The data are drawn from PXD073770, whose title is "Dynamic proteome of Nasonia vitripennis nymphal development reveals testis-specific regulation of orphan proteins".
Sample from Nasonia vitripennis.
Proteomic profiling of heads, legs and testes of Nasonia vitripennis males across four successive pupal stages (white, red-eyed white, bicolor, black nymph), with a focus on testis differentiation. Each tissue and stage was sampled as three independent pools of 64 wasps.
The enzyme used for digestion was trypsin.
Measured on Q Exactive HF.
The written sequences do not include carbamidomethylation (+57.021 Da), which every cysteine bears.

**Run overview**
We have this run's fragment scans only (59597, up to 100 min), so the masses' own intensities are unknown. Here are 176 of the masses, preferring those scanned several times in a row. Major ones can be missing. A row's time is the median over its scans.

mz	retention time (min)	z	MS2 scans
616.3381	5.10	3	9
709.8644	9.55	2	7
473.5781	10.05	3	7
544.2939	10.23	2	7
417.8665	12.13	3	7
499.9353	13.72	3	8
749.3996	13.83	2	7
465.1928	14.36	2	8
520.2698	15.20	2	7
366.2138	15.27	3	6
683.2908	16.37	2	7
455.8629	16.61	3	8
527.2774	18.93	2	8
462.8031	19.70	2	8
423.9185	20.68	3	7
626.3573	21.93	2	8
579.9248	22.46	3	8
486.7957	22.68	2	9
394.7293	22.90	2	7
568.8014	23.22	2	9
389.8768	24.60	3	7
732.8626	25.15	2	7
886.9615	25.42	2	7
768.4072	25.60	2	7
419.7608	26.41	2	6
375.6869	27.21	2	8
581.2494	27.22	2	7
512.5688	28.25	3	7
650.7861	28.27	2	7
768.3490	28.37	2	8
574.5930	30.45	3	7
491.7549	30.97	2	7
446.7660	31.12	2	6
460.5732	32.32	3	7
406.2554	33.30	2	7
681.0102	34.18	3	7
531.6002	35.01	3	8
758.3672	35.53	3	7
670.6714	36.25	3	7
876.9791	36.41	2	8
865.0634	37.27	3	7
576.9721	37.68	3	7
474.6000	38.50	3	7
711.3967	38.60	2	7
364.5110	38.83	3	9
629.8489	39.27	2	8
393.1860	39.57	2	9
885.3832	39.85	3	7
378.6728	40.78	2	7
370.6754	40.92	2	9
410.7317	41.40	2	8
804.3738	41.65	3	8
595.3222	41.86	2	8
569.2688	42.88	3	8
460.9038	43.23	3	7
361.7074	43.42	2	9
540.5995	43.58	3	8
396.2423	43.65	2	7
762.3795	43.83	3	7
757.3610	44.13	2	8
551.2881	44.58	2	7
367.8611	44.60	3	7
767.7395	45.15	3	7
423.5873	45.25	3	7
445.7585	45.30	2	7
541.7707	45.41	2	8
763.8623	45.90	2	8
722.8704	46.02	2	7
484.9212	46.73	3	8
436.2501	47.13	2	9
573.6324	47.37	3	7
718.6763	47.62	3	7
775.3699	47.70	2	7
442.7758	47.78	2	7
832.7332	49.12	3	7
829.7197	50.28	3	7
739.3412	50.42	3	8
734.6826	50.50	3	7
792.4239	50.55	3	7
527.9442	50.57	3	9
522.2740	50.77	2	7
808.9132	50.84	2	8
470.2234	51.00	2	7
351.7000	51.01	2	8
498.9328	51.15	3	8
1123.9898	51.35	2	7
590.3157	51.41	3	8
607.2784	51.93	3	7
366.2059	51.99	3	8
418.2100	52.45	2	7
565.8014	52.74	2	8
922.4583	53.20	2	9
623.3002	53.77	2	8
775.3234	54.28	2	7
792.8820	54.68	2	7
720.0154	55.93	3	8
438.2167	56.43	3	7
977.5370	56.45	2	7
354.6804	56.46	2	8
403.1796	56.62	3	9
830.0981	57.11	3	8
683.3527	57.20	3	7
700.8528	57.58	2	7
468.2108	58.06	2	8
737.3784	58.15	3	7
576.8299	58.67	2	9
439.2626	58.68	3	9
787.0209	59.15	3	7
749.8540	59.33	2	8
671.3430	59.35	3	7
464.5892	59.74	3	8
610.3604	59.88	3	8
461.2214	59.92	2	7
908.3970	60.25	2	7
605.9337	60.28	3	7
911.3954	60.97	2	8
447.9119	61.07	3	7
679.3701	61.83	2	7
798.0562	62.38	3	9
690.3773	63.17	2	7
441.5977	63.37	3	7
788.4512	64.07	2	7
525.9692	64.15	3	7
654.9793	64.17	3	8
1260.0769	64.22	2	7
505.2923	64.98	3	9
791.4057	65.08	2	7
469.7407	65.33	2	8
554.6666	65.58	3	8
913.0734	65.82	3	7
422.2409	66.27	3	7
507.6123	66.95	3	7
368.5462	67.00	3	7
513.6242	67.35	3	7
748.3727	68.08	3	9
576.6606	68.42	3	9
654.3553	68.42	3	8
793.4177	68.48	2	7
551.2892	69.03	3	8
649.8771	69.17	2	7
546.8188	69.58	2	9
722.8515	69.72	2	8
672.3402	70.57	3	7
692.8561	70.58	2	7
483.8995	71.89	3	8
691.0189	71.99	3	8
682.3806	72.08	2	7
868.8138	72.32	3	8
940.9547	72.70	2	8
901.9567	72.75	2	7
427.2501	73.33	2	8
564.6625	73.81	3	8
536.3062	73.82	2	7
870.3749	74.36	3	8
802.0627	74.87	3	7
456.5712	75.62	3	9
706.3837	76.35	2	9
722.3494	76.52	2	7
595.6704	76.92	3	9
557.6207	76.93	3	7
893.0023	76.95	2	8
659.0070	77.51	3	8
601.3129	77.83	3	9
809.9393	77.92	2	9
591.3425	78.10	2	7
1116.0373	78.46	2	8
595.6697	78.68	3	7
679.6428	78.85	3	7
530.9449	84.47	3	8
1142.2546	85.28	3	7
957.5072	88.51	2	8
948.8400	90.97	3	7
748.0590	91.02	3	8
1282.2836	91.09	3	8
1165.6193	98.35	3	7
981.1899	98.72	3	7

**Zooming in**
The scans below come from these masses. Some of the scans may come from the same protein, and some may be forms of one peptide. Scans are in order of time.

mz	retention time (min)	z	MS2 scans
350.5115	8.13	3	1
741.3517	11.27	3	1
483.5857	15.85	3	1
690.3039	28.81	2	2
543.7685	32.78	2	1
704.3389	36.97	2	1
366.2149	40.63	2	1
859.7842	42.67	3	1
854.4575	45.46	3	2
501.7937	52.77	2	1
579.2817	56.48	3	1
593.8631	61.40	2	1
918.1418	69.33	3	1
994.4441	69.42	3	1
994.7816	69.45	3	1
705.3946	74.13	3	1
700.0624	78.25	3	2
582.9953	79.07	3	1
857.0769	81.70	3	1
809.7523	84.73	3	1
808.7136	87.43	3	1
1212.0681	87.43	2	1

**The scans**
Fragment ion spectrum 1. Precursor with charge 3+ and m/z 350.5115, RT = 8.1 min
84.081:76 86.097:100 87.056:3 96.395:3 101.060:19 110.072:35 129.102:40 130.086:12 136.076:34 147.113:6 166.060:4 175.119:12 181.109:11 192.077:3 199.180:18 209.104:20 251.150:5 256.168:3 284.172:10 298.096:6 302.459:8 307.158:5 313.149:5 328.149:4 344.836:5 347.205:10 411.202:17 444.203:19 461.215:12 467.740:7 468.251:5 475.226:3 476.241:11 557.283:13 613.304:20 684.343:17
Call: KGGSYLCHK, probability 99%
Protein: Sulfatase-modifying factor enzyme-like domain-containing protein (A0A7M7G2P8)
Peaks accounted for: 84.081 = imm(K-NH3), 86.097 = imm(L/I), 110.072 = imm(H), 129.102 = y1-H2O, 130.086 = y1-NH3, 136.076 = imm(Y), 147.113 = y1, 284.172 = y2, 298.096 = internal-CH, 313.149 = b4-NH3, 344.836 = p-NH3+++, 444.203 = y3, 461.215 = y8++, 475.226 = b5-H2O, 557.283 = y4

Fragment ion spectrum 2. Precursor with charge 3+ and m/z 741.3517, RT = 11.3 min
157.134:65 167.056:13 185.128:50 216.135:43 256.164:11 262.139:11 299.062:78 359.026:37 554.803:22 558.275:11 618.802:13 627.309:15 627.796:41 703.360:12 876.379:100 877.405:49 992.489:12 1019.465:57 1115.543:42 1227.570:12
Call: AIASKPETSEDTDSSNKAQDK, probability 90%
Protein: Uncharacterized protein (100121915, A0A7M7G636)
Peaks accounted for: 157.134 = a2, 185.128 = b2, 216.135 = internal-SK, 256.164 = b3, 262.139 = y2, 703.360 = y6, 876.379 = y16++, 1019.465 = y19++

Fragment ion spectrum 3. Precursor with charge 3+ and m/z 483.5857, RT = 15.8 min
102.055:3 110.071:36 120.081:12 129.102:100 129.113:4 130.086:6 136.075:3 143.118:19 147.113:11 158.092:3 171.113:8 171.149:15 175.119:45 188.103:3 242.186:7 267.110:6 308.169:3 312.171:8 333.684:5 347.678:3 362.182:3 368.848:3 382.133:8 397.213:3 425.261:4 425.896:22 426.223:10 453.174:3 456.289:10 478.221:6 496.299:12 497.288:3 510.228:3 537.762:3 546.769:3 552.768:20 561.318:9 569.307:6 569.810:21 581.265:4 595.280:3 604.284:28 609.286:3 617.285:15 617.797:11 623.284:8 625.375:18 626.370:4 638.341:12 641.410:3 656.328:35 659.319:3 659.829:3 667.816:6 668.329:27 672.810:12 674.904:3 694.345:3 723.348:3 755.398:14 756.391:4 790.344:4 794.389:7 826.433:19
Call: LKDEHAVCALHR, probability 99%
Protein: Inosine/uridine-preferring nucleoside hydrolase domain-containing protein (100119439, A0A7M7M6B6)
Peaks accounted for: 102.055 = imm(E), 110.071 = imm(H), 129.113 = imm(R), 158.092 = y1-NH3, 175.119 = y1, 242.186 = b2, 308.169 = internal-HAV, 347.678 = b6++, 382.133 = internal-DEH, 397.213 = b7++, 425.261 = y3, 453.174 = internal-DEHA, 496.299 = y4, 510.228 = internal-KDEH, 537.762 = y9-H2O++, 546.769 = y9++, 595.280 = y10-H2O++, 604.284 = y10++, 656.328 = y5, 659.319 = y11-H2O++, 668.329 = y11++, 694.345 = b6, 755.398 = y6, 826.433 = y7

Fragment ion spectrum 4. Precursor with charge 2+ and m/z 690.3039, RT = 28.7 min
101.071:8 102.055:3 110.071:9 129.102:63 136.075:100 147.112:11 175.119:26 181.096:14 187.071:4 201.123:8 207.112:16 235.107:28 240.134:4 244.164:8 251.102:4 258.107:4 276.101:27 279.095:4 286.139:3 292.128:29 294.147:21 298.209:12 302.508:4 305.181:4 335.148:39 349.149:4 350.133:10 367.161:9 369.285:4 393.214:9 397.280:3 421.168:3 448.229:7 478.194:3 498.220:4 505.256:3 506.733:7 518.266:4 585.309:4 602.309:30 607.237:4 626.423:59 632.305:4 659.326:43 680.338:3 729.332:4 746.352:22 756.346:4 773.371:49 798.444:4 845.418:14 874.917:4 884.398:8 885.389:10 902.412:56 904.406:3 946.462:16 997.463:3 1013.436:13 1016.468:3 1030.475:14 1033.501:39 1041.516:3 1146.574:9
Call: ADYQENGPGICR, probability 99%
Protein: Actin-related protein 3 (100124233, A0A7M7HC94)
Peaks accounted for: 101.071 = imm(Q), 102.055 = imm(E), 136.075 = imm(Y), 175.119 = y1, 187.071 = b2, 251.102 = internal-DY-CO, 258.107 = internal-QE, 279.095 = internal-DY, 292.128 = internal-YQ, 335.148 = y2, 350.133 = b3, 421.168 = internal-YQE, 448.229 = y3, 478.194 = b4, 505.256 = y4, 506.733 = y9-H2O++, 602.309 = y5, 607.237 = b5, 659.326 = y6, 756.346 = y7-NH3, 773.371 = y7, 884.398 = y8-H2O, 885.389 = y8-NH3, 902.412 = y8, 1013.436 = y9-NH3, 1030.475 = y9

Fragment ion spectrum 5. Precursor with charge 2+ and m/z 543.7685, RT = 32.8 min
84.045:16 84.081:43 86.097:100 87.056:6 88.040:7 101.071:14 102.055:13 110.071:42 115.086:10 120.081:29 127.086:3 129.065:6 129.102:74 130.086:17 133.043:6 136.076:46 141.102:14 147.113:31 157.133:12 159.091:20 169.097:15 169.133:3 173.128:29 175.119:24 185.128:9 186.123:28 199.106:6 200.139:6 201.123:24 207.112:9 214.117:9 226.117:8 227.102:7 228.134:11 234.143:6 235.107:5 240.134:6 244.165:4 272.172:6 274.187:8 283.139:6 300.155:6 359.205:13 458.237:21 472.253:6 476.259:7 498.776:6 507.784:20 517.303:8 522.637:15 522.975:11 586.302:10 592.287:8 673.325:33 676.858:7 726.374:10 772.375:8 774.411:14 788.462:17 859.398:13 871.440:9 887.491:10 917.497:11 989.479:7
Call: GAVWSQPEGR, probability 99%
Protein: Sulfatase-modifying factor enzyme-like domain-containing protein (A0A7M7G2P8)
Peaks accounted for: 84.045 = imm(E-H2O), 101.071 = a2, 102.055 = imm(E), 129.065 = b2, 159.091 = imm(W), 175.119 = y1, 200.139 = a3, 228.134 = b3, 458.237 = y4, 673.325 = y6, 859.398 = y7

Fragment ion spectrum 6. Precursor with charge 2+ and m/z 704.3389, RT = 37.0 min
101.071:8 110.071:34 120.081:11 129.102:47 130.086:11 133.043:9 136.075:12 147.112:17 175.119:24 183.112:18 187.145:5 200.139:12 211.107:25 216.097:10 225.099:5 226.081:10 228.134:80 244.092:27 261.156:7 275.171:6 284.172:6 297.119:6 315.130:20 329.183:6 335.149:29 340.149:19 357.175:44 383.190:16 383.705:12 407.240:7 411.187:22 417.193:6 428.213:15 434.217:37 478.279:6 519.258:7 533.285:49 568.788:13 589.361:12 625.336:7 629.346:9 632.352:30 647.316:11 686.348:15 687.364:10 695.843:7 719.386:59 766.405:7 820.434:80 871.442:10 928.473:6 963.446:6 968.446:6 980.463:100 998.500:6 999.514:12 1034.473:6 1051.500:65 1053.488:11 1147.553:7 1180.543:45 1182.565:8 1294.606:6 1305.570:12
Call: LNEACTSVVVCR, probability 99%
Protein: Chitin-binding type-2 domain-containing protein (A0A7M7G9N8)
Peaks accounted for: 133.043 = imm(C(cam)), 175.119 = y1, 200.139 = a2, 211.107 = b2-NH3, 216.097 = internal-NE-CO, 226.081 = internal-NE-H2O, 228.134 = b2, 244.092 = internal-NE, 297.119 = internal-NEA-H2O, 315.130 = internal-NEA, 329.183 = a3, 335.149 = y2, 340.149 = b3-NH3, 357.175 = b3, 411.187 = b4-NH3, 417.193 = y3-NH3, 428.213 = b4, 434.217 = y3, 533.285 = y4, 632.352 = y5, 719.386 = y6, 820.434 = y7, 963.446 = y8-NH3, 980.463 = y8, 1034.473 = y9-NH3, 1051.500 = y9, 1180.543 = y10

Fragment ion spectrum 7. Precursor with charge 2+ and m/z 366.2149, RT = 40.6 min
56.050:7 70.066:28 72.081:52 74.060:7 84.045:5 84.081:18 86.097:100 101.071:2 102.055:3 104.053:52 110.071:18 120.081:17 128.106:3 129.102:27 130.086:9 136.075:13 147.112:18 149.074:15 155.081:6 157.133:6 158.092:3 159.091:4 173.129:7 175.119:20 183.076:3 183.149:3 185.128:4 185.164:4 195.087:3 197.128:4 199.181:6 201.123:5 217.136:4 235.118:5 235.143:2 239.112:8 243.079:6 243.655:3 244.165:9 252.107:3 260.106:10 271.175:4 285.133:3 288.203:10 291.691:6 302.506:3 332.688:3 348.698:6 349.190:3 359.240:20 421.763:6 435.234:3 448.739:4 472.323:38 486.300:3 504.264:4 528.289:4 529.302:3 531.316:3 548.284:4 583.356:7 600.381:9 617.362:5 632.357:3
Call: MAGIAIR, probability 99%
Peaks accounted for: 86.097 = imm(L/I), 104.053 = imm(M), 157.133 = internal-IA-CO, 158.092 = y1-NH3, 175.119 = y1, 185.128 = internal-IA, 260.106 = b3, 271.175 = y2-NH3, 288.203 = y2, 359.240 = y3, 472.323 = y4, 583.356 = y6-NH3, 600.381 = y6

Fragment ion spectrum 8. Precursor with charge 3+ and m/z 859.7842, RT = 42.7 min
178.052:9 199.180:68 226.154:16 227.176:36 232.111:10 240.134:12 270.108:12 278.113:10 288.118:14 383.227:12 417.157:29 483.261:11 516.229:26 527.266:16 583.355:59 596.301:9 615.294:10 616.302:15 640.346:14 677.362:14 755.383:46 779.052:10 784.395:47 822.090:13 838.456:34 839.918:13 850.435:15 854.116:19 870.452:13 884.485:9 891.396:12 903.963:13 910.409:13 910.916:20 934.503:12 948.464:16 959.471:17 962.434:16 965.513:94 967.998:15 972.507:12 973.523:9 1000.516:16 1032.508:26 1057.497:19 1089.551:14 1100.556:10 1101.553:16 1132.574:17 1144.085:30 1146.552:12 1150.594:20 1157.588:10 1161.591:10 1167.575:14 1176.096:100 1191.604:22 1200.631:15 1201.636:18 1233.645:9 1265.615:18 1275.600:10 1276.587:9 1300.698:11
Call: IISSLLQHM(ox)DSLIM(ox)TSSIKHYK, probability 60%
Protein: Uncharacterized protein (A0A7M7HAP1), if the peptide is right
Peaks accounted for: 199.180 = a2, 227.176 = b2, 383.227 = b4-H2O, 755.383 = y19+++, 784.395 = y20+++, 822.090 = y21+++, 838.456 = p-CH4SO+++, 854.116 = p-NH3+++, 1000.516 = y17-CH4SO++, 1032.508 = y17++, 1132.574 = y19++, 1144.085 = y20-CH4SO++, 1167.575 = y20-NH3++, 1176.096 = y20++
Likely interfering peptide: IAEKEALAGTWDGEAR [z=2] - 891.396 = y8, 962.434 = y9, 1146.552 = y11, 1275.600 = y12

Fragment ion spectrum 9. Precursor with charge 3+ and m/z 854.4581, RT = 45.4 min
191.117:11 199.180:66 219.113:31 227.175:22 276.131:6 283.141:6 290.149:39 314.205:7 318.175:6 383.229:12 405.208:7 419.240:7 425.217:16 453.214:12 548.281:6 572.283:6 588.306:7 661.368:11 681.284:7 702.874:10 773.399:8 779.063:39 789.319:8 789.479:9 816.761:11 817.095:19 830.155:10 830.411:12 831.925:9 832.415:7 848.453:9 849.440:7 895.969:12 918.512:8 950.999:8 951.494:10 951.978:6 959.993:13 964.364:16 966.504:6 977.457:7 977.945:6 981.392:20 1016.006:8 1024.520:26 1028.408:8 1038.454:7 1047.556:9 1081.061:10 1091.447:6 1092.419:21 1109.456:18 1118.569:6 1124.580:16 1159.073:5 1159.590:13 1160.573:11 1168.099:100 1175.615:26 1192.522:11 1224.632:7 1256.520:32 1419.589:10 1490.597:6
Call: IISSLLQHMDSLIM(ox)TSSIKHYK, probability 50% / IISSLLQHM(ox)DSLIMTSSIKHYK, probability 10%
Protein: Uncharacterized protein (A0A7M7HAP1), if the peptide is right
Peaks accounted for (top candidate): 199.180 = a2, 227.175 = b2, 314.205 = b3, 383.229 = b4-H2O, 779.063 = y20+++, 816.761 = y21+++, 817.095 = y21+++ iso1, 848.453 = p-H2O+++, 1016.006 = y17-NH3++, 1024.520 = y17++, 1081.061 = y18++, 1124.580 = y19++, 1159.073 = y20-H2O++, 1159.590 = y20-NH3++, 1168.099 = y20++, 1224.632 = y21++
Likely interfering peptide: FAAYFQQGDM(ox)ESNGK [z=2] - 219.113 = b2, 290.149 = b3, 318.175 = y3, 405.208 = y4, 453.214 = b4, 681.284 = y6, 981.392 = y9, 1109.456 = y10, 1256.520 = y11, 1419.589 = y12

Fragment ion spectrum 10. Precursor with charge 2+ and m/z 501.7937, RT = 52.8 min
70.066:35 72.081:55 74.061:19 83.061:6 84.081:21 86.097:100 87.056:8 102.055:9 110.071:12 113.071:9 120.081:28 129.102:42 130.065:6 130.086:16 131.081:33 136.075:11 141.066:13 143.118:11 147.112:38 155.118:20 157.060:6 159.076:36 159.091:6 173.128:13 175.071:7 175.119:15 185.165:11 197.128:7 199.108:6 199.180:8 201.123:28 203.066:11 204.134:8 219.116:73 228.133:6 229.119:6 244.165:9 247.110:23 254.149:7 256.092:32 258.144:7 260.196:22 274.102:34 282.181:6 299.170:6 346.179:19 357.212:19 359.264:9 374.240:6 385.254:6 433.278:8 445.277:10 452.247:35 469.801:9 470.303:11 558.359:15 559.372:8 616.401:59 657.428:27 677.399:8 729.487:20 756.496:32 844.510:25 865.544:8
Call: ASDLGSIVIK, probability 99%
Protein: Uncharacterized protein (100123392, A0A7M7G7D5)
Peaks accounted for: 72.081 = imm(V), 84.081 = imm(K-NH3), 86.097 = imm(L/I), 129.102 = y1-H2O, 130.086 = y1-NH3, 131.081 = a2, 141.066 = b2-H2O, 147.112 = y1, 159.076 = b2, 173.128 = internal-SI-CO, 175.071 = internal-SD-CO, 201.123 = internal-SI, 203.066 = internal-SD, 229.119 = internal-DL, 256.092 = b3-H2O, 258.144 = internal-LGS, 260.196 = y2, 274.102 = b3, 357.212 = internal-GSIV, 359.264 = y3, 616.401 = y6, 729.487 = y7, 844.510 = y8
Likely interfering peptide: M(ox)VVVLANLK [z=2] - 247.110 = b2, 346.179 = b3, 374.240 = y3, 445.277 = y4, 558.359 = y5, 657.428 = y6, 756.496 = y7

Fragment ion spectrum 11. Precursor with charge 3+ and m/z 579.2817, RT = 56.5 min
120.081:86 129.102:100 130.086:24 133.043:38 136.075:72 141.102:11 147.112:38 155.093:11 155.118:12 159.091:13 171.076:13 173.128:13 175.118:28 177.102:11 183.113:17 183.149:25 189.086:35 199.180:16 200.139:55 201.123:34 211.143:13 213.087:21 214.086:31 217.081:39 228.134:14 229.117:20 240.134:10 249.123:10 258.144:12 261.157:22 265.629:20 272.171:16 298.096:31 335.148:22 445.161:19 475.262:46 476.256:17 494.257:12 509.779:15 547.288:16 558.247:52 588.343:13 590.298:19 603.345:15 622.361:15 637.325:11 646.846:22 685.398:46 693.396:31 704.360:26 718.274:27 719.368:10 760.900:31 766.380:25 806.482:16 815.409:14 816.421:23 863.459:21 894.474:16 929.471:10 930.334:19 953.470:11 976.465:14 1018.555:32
Call: HCFICPDIAKEFAK, probability 99%
Protein: Actin-related protein 3 (100124233, A0A7M7HC94)
Peaks accounted for: 120.081 = imm(F), 129.102 = y1-H2O, 130.086 = y1-NH3, 133.043 = imm(C(cam)), 147.112 = y1, 183.113 = y3++, 200.139 = y2-H2O, 201.123 = y2-NH3, 298.096 = b2, 445.161 = b3, 476.256 = y4-H2O, 494.257 = y4, 509.779 = y9++, 558.247 = b4, 622.361 = y5, 637.325 = y11-H2O++, 693.396 = y6, 718.274 = b5, 806.482 = y7, 1018.555 = y9

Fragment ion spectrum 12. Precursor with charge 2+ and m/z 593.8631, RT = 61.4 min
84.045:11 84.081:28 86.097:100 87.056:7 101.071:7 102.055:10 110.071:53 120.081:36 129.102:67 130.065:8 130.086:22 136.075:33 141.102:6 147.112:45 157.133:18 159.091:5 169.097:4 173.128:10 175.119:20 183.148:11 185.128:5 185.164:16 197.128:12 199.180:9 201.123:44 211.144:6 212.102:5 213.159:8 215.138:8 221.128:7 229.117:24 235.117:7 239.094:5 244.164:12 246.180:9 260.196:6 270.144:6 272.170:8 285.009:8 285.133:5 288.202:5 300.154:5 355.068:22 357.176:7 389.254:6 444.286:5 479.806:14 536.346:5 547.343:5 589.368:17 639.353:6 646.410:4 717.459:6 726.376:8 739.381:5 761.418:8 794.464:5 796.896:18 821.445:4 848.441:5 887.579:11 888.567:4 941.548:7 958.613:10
Call: DLAGLKPVFVK, probability 99%
Protein: Uncharacterized protein (100123392, A0A7M7G7D5)
Peaks accounted for: 84.081 = imm(K-NH3), 86.097 = imm(L/I), 120.081 = imm(F), 129.102 = y1-H2O, 130.086 = y1-NH3, 147.112 = y1, 157.133 = internal-LA-CO, 185.128 = internal-LA, 197.128 = internal-PV, 201.123 = a2, 229.117 = b2, 246.180 = y2, 300.154 = b3, 357.176 = b4, 444.286 = y8++, 479.806 = y9++, 536.346 = y10++, 589.368 = y5, 717.459 = y6, 794.464 = b8, 887.579 = y8, 941.548 = b9, 958.613 = y9

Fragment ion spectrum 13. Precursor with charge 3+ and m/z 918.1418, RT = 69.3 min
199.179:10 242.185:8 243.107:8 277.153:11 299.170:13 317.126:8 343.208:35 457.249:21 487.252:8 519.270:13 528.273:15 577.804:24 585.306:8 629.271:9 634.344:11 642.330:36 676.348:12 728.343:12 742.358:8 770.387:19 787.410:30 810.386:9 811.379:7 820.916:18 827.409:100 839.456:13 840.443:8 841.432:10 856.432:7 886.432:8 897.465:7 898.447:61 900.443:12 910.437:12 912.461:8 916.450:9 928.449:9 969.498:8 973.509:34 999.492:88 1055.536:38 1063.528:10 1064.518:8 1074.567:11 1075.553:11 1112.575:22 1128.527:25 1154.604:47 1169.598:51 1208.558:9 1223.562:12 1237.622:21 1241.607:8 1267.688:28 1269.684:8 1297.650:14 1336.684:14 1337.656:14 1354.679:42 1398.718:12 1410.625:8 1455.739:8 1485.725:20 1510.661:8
Call: ANLKPTDVSEVIMGQGLTAGQGQNPAR, probability 99%
Protein: Uncharacterized protein (100123392, A0A7M7G7D5)
Peaks accounted for: 242.185 = internal-LK, 243.107 = internal-QN, 299.170 = b3, 317.126 = internal-MGQ, 343.208 = y3, 457.249 = y4, 519.270 = b10-H2O++, 528.273 = b10++, 577.804 = b11++, 585.306 = y5, 629.271 = internal-PTDVSE, 634.344 = b12++, 642.330 = y6, 770.387 = y7, 810.386 = y8-NH3, 820.916 = b16++, 827.409 = y8, 839.456 = b8, 840.443 = y17-H2O++, 898.447 = y9, 912.461 = p-NH3+++, 999.492 = y10, 1055.536 = b10, 1064.518 = y21++, 1075.553 = b22-H2O++, 1112.575 = y11, 1154.604 = b11, 1169.598 = y12, 1267.688 = b12, 1297.650 = y13, 1337.656 = y14-NH3, 1354.679 = y14, 1398.718 = b13, 1455.739 = b14, 1485.725 = y15

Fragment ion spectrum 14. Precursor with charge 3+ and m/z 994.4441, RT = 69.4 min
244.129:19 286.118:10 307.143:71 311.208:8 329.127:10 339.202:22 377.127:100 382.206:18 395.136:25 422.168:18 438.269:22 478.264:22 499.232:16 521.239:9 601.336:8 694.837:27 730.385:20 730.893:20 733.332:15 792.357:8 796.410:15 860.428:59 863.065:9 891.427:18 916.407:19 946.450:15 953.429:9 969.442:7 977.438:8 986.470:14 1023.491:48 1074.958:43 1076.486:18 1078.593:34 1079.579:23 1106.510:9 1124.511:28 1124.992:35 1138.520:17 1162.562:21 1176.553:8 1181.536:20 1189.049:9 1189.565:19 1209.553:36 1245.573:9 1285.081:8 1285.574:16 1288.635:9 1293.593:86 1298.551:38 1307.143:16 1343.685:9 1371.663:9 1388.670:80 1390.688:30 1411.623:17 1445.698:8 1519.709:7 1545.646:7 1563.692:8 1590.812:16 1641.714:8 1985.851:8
Call: FSCPAGLVYSEETQICDYPNKVDCK at M+1, probability 99%
Protein: Chitin-binding type-2 domain-containing protein (A0A7M7G9N8)
Peaks accounted for: 307.143 = y2, 329.127 = internal-CPA, 339.202 = internal-PAGL, 377.127 = b3-H2O, 395.136 = b3, 422.168 = y3, 438.269 = internal-PAGLV, 521.239 = y4, 601.336 = internal-PAGLVY, 733.332 = b7, 860.428 = y7, 1023.491 = y8, 1074.958 = y17++, 1124.511 = y18++, 1138.520 = y9, 1209.553 = y20++, 1285.081 = y22-NH3++, 1285.574 = y22-NH3++ iso1, 1293.593 = y22++, 1298.551 = y10, 1411.623 = y11, 1985.851 = y16

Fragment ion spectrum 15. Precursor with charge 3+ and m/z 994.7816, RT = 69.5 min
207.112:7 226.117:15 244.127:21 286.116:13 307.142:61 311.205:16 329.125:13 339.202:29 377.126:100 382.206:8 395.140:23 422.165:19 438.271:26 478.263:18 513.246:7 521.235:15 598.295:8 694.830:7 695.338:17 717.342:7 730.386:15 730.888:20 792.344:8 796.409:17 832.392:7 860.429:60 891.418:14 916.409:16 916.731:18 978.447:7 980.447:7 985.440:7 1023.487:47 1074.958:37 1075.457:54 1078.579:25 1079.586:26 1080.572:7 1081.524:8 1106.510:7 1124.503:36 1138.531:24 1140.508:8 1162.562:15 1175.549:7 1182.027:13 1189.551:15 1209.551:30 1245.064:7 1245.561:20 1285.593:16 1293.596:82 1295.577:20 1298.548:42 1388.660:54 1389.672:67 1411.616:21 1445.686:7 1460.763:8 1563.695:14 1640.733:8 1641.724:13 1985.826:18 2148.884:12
Call: FSCPAGLVYSEETQICDYPNKVDCK at M+2, probability 99%
Protein: Chitin-binding type-2 domain-containing protein (A0A7M7G9N8)
Peaks accounted for: 207.112 = a2, 226.117 = internal-PAG, 307.142 = y2, 329.125 = internal-CPA, 339.202 = internal-PAGL, 377.126 = b3-H2O, 395.140 = b3, 422.165 = y3, 438.271 = internal-PAGLV, 521.235 = y4, 832.392 = b8, 860.429 = y7, 1023.487 = y8, 1074.958 = y17++, 1075.457 = y17++ iso1, 1124.503 = y18++, 1138.531 = y9, 1209.551 = y20++, 1245.064 = y21++, 1245.561 = y21++ iso1, 1293.596 = y22++, 1298.548 = y10, 1411.616 = y11, 1640.733 = y13, 1641.724 = y13 iso1, 1985.826 = y16, 2148.884 = y17

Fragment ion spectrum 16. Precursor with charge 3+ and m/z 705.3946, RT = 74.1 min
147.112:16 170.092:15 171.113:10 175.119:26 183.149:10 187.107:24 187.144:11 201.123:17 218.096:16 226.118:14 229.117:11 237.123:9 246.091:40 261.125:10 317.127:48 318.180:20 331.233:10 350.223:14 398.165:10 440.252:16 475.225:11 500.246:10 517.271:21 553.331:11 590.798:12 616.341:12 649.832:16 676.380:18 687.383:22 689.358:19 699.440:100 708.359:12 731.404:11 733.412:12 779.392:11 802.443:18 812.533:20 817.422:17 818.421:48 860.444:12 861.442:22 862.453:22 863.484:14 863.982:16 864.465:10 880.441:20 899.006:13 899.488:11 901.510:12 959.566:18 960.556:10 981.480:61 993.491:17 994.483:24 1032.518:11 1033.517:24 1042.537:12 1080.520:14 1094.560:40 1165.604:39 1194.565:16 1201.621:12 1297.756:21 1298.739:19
Call: LGFAGNKEPQLM(ox)IPSAIAIK, probability 99%
Protein: Actin-related protein 3 (100124233, A0A7M7HC94)
Peaks accounted for: 147.112 = y1, 171.113 = b2, 318.180 = b3, 331.233 = y3, 350.223 = y7++, 440.252 = internal-PSAIA, 553.331 = internal-PSAIAI, 699.440 = y7, 708.359 = b13++, 812.533 = y8, 817.422 = b8, 863.484 = y16++, 863.982 = y16++ iso1, 899.006 = y17++, 959.566 = y9, 1042.537 = b10, 1297.756 = y12

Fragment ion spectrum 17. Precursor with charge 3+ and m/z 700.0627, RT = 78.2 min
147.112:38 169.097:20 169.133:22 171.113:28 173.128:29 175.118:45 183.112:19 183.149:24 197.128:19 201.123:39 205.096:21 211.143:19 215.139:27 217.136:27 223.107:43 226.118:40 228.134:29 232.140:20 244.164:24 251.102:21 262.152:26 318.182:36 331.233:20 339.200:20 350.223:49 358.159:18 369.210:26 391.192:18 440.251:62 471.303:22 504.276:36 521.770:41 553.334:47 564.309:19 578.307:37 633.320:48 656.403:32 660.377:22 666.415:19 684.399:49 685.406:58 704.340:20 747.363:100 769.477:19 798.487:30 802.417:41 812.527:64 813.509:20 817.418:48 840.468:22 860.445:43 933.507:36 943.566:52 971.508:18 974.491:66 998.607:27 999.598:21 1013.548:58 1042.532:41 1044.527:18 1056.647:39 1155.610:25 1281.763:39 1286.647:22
Relative to scan 16, this peptide measures about 16.00 Da lighter. Recurring here: scan 16's b2, b3, b8, b10, y1, y3, y7++ and y8. Moved by the same mass: scan 16's y9 to 943.566, y12 to 1281.763.
Call: LGFAGNKEPQLMIPSAIAIK, probability 90%
Protein: Actin-related protein 3 (100124233, A0A7M7HC94)
Peaks accounted for: 147.112 = y1, 171.113 = b2, 318.182 = b3, 331.233 = y3, 339.200 = internal-PQL, 350.223 = y7++, 369.210 = internal-IPSA, 440.251 = internal-PSAIA, 521.770 = b10++, 553.334 = internal-PSAIAI, 578.307 = b11++, 812.527 = y8, 817.418 = b8, 943.566 = y9, 1042.532 = b10, 1056.647 = y10, 1155.610 = b11, 1281.763 = y12, 1286.647 = b12
Likely interfering peptide: LKTEAILEDINLNEIESR [z=3] - 175.118 = y1, 262.152 = y2, 391.192 = y3, 504.276 = y4, 633.320 = y5, 747.363 = y6, 769.477 = b7, 860.445 = y7, 974.491 = y8, 1013.548 = b9

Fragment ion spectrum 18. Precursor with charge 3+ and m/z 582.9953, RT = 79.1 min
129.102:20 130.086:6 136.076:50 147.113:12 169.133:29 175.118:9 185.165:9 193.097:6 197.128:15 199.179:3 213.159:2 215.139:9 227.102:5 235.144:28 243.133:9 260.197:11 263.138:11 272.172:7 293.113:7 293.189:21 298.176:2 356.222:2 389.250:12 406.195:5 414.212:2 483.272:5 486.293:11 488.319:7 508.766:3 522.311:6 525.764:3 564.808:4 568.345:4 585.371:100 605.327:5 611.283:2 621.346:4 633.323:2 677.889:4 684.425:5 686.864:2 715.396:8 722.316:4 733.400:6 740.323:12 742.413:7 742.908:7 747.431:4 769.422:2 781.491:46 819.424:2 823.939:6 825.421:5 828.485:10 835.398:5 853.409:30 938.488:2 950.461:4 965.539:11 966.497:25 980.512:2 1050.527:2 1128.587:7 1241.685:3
Call: GYFDKEIIPVPVTIR, probability 99%
Protein: Uncharacterized protein (100123392, A0A7M7G7D5)
Peaks accounted for: 136.076 = imm(Y), 169.133 = internal-PV-CO, 175.118 = y1, 193.097 = a2, 197.128 = internal-PV, 215.139 = internal-TI, 243.133 = internal-EI, 293.189 = y5++, 298.176 = internal-PVT, 389.250 = y3, 488.319 = y4, 568.345 = y5-NH3, 585.371 = y5, 611.283 = b5, 722.316 = b6-H2O, 740.323 = b6, 781.491 = y7, 835.398 = b7-H2O, 853.409 = b7, 966.497 = b8
Likely interfering peptide: VYEILYHLTQPEIK [z=3] - 147.113 = y1, 260.197 = y2, 263.138 = b2, 486.293 = y4, 715.396 = y6, 828.485 = y7, 965.539 = y8, 1241.685 = y10

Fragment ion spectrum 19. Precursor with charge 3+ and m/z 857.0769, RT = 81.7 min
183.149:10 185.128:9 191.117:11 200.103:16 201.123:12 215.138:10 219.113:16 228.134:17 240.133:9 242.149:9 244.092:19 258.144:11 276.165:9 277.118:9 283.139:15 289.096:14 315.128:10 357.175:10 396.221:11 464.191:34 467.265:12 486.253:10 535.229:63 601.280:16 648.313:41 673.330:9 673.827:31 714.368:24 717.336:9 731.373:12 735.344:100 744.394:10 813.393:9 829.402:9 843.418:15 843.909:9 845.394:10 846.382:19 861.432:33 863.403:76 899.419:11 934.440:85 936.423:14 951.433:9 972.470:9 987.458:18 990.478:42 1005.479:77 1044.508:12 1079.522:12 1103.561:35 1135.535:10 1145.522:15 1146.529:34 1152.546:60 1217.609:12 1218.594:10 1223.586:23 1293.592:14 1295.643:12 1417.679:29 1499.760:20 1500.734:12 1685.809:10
Call: KEEVDLFELNEAFAAQSIACER, probability 99%
Protein: Uncharacterized protein (100123392, A0A7M7G7D5)
Peaks accounted for: 185.128 = internal-IA, 191.117 = internal-AF-CO, 200.103 = internal-AQ, 201.123 = internal-SI, 219.113 = internal-AF, 228.134 = internal-LN, 240.133 = b2-H2O, 244.092 = internal-NE, 258.144 = b2, 277.118 = internal-FE, 315.128 = internal-NEA, 357.175 = internal-ELN, 464.191 = y3, 486.253 = b4, 535.229 = y4, 601.280 = b5, 648.313 = y5, 673.827 = b11++, 714.368 = b6, 717.336 = y6-H2O, 735.344 = y6, 843.418 = b7-H2O, 845.394 = y7-H2O, 846.382 = y7-NH3, 861.432 = b7, 863.403 = y7, 934.440 = y8, 972.470 = b8-H2O, 987.458 = y9-H2O, 990.478 = b8, 1005.479 = y9, 1044.508 = b19-H2O++, 1103.561 = b9, 1135.535 = y10-NH3, 1152.546 = y10, 1217.609 = b10, 1223.586 = y11, 1417.679 = b12

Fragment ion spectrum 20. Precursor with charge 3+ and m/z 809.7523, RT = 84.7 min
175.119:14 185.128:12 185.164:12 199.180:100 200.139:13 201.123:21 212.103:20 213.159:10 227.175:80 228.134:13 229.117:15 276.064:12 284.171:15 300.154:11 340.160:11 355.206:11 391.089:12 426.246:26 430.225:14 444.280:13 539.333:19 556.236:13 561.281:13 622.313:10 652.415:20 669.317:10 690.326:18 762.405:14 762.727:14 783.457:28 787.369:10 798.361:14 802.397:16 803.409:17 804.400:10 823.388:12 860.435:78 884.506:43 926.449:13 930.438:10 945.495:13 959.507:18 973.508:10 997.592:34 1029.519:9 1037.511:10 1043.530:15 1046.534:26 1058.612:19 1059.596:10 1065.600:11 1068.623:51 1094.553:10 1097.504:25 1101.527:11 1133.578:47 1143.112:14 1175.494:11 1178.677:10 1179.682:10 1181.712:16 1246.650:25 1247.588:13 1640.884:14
Call: IIVDCDAGTDDALALTMLIAAHK, probability 90%
Protein: Inosine/uridine-preferring nucleoside hydrolase domain-containing protein (100119439, A0A7M7M6B6)
Peaks accounted for: 199.180 = a2, 227.175 = b2, 284.171 = y2, 300.154 = internal-DAL, 355.206 = y3, 426.246 = y4, 539.333 = y5, 652.415 = y6, 783.457 = y7, 787.369 = b7, 884.506 = y8, 997.592 = y9, 1068.623 = y10, 1175.494 = b11, 1181.712 = y11, 1640.884 = y16

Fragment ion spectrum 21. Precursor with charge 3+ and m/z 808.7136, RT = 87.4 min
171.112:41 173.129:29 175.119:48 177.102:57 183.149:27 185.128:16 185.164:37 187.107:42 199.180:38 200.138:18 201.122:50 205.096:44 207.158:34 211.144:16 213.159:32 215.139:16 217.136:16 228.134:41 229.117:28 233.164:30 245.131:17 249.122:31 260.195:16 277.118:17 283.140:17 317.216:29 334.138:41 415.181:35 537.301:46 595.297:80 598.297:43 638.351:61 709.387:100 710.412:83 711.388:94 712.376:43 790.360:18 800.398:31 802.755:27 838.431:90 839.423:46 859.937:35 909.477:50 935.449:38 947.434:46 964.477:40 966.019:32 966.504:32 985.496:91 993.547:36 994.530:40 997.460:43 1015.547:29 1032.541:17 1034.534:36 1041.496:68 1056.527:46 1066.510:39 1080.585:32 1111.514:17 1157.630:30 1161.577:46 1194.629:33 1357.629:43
Call: GIEDLDFYIGDEAFEATGYAVK at M+1, probability 99%
Protein: Actin-related protein 3 (100124233, A0A7M7HC94)
Peaks accounted for: 171.112 = b2, 317.216 = y3, 415.181 = b4, 537.301 = y5, 638.351 = y6, 709.387 = y7, 790.360 = b7, 838.431 = y8, 985.496 = y9, 1056.527 = y10, 1066.510 = b9, 1357.629 = y13

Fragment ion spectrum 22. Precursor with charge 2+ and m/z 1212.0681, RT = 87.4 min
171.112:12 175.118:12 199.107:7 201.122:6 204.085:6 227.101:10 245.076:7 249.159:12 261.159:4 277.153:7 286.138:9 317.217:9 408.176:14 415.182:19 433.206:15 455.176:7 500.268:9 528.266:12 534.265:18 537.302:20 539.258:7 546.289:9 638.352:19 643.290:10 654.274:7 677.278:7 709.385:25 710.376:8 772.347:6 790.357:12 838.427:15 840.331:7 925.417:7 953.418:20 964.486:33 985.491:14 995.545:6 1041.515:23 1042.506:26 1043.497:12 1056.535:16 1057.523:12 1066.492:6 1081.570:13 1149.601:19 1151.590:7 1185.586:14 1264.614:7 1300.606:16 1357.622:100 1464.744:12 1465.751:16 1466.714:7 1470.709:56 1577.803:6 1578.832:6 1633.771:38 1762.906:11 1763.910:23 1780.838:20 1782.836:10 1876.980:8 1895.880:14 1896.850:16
Call: GIEDLDFYIGDEAFEATGYAVK, probability 99%
Protein: Actin-related protein 3 (100124233, A0A7M7HC94)
Peaks accounted for: 171.112 = b2, 245.076 = internal-ED, 249.159 = internal-YI-CO, 277.153 = internal-YI, 286.138 = internal-IGD, 317.217 = y3, 415.182 = b4, 500.268 = a5, 528.266 = b5, 537.302 = y5, 638.352 = y6, 643.290 = b6, 709.385 = y7, 772.347 = b7-H2O, 790.357 = b7, 838.427 = y8, 953.418 = b8, 985.491 = y9, 1056.535 = y10, 1066.492 = b9, 1185.586 = y11, 1300.606 = y12, 1357.622 = y13, 1470.709 = y14, 1633.771 = y15, 1780.838 = y16, 1895.880 = y17

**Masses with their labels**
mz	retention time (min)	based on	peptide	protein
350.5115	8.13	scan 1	KGGSYLCHK	Sulfatase-modifying factor enzyme-like domain-containing protein (A0A7M7G2P8)
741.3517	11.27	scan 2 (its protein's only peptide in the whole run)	AIASKPETSEDTDSSNKAQDK	Uncharacterized protein (A0A7M7G636) (rests on one peptide)
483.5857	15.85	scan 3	LKDEHAVCALHR	Inosine/uridine-preferring nucleoside hydrolase domain-containing protein (A0A7M7M6B6)
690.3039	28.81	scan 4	ADYQENGPGICR	Actin-related protein 3 (A0A7M7HC94)
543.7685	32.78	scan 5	GAVWSQPEGR	Sulfatase-modifying factor enzyme-like domain-containing protein (A0A7M7G2P8)
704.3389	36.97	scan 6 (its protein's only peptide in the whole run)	LNEACTSVVVCR	Chitin-binding type-2 domain-containing protein (A0A7M7G9N8) (rests on one peptide)
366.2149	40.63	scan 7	MAGIAIR	-
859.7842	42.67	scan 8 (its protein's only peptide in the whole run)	IISSLLQHM(ox)DSLIM(ox)TSSIKHYK (uncertain)	Uncharacterized protein (A0A7M7HAP1), if the peptide is right (rests on one peptide)
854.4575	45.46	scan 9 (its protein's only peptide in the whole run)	IISSLLQHMDSLIM(ox)TSSIKHYK (only a guess)	Uncharacterized protein (A0A7M7HAP1), if the peptide is right (rests on one peptide)
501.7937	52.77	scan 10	ASDLGSIVIK	Uncharacterized protein (A0A7M7G7D5)
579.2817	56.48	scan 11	HCFICPDIAKEFAK	Actin-related protein 3 (A0A7M7HC94)
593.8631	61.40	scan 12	DLAGLKPVFVK	Uncharacterized protein (A0A7M7G7D5)
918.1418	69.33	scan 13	ANLKPTDVSEVIMGQGLTAGQGQNPAR	Uncharacterized protein (A0A7M7G7D5)
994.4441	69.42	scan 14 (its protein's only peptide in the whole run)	FSCPAGLVYSEETQICDYPNKVDCK at M+1	Chitin-binding type-2 domain-containing protein (A0A7M7G9N8) (rests on one peptide)
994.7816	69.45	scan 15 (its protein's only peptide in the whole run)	FSCPAGLVYSEETQICDYPNKVDCK at M+2	Chitin-binding type-2 domain-containing protein (A0A7M7G9N8) (rests on one peptide)
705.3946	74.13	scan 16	LGFAGNKEPQLM(ox)IPSAIAIK	Actin-related protein 3 (A0A7M7HC94)
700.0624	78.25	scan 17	LGFAGNKEPQLMIPSAIAIK	Actin-related protein 3 (A0A7M7HC94)
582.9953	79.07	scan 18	GYFDKEIIPVPVTIR	Uncharacterized protein (A0A7M7G7D5)
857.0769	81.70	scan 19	KEEVDLFELNEAFAAQSIACER	Uncharacterized protein (A0A7M7G7D5)
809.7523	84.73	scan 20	IIVDCDAGTDDALALTMLIAAHK	Inosine/uridine-preferring nucleoside hydrolase domain-containing protein (A0A7M7M6B6)
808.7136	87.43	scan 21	GIEDLDFYIGDEAFEATGYAVK at M+1	Actin-related protein 3 (A0A7M7HC94)
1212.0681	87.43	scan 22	GIEDLDFYIGDEAFEATGYAVK	Actin-related protein 3 (A0A7M7HC94)

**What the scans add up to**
- Scans 1 and 5: 2 peptides of Sulfatase-modifying factor enzyme-like domain-containing protein (A0A7M7G2P8). These scans cover residues 232-241 and 377-385 of its 416 residues.
- Scans 3 and 20: 2 peptides of Inosine/uridine-preferring nucleoside hydrolase domain-containing protein (100119439, A0A7M7M6B6). These scans cover residues 6-28 and 108-119 of its 326 residues.
- Scans 4, 11, 16, 17, 21 and 22: 4 peptides of Actin-related protein 3 (100124233, A0A7M7HC94). These scans cover residues 18-37, 53-74, 230-243 and 396-407 of its 416 residues.
- Scans 6, 14 and 15: 2 peptides of Chitin-binding type-2 domain-containing protein (A0A7M7G9N8). These scans cover residues 345-369 and 523-534 of its 564 residues.
- Scans 10, 12, 13, 18 and 19: 5 peptides of Uncharacterized protein (100123392, A0A7M7G7D5). These scans cover residues 29-38, 44-70, 195-209, 229-239 and 309-330 of its 394 residues.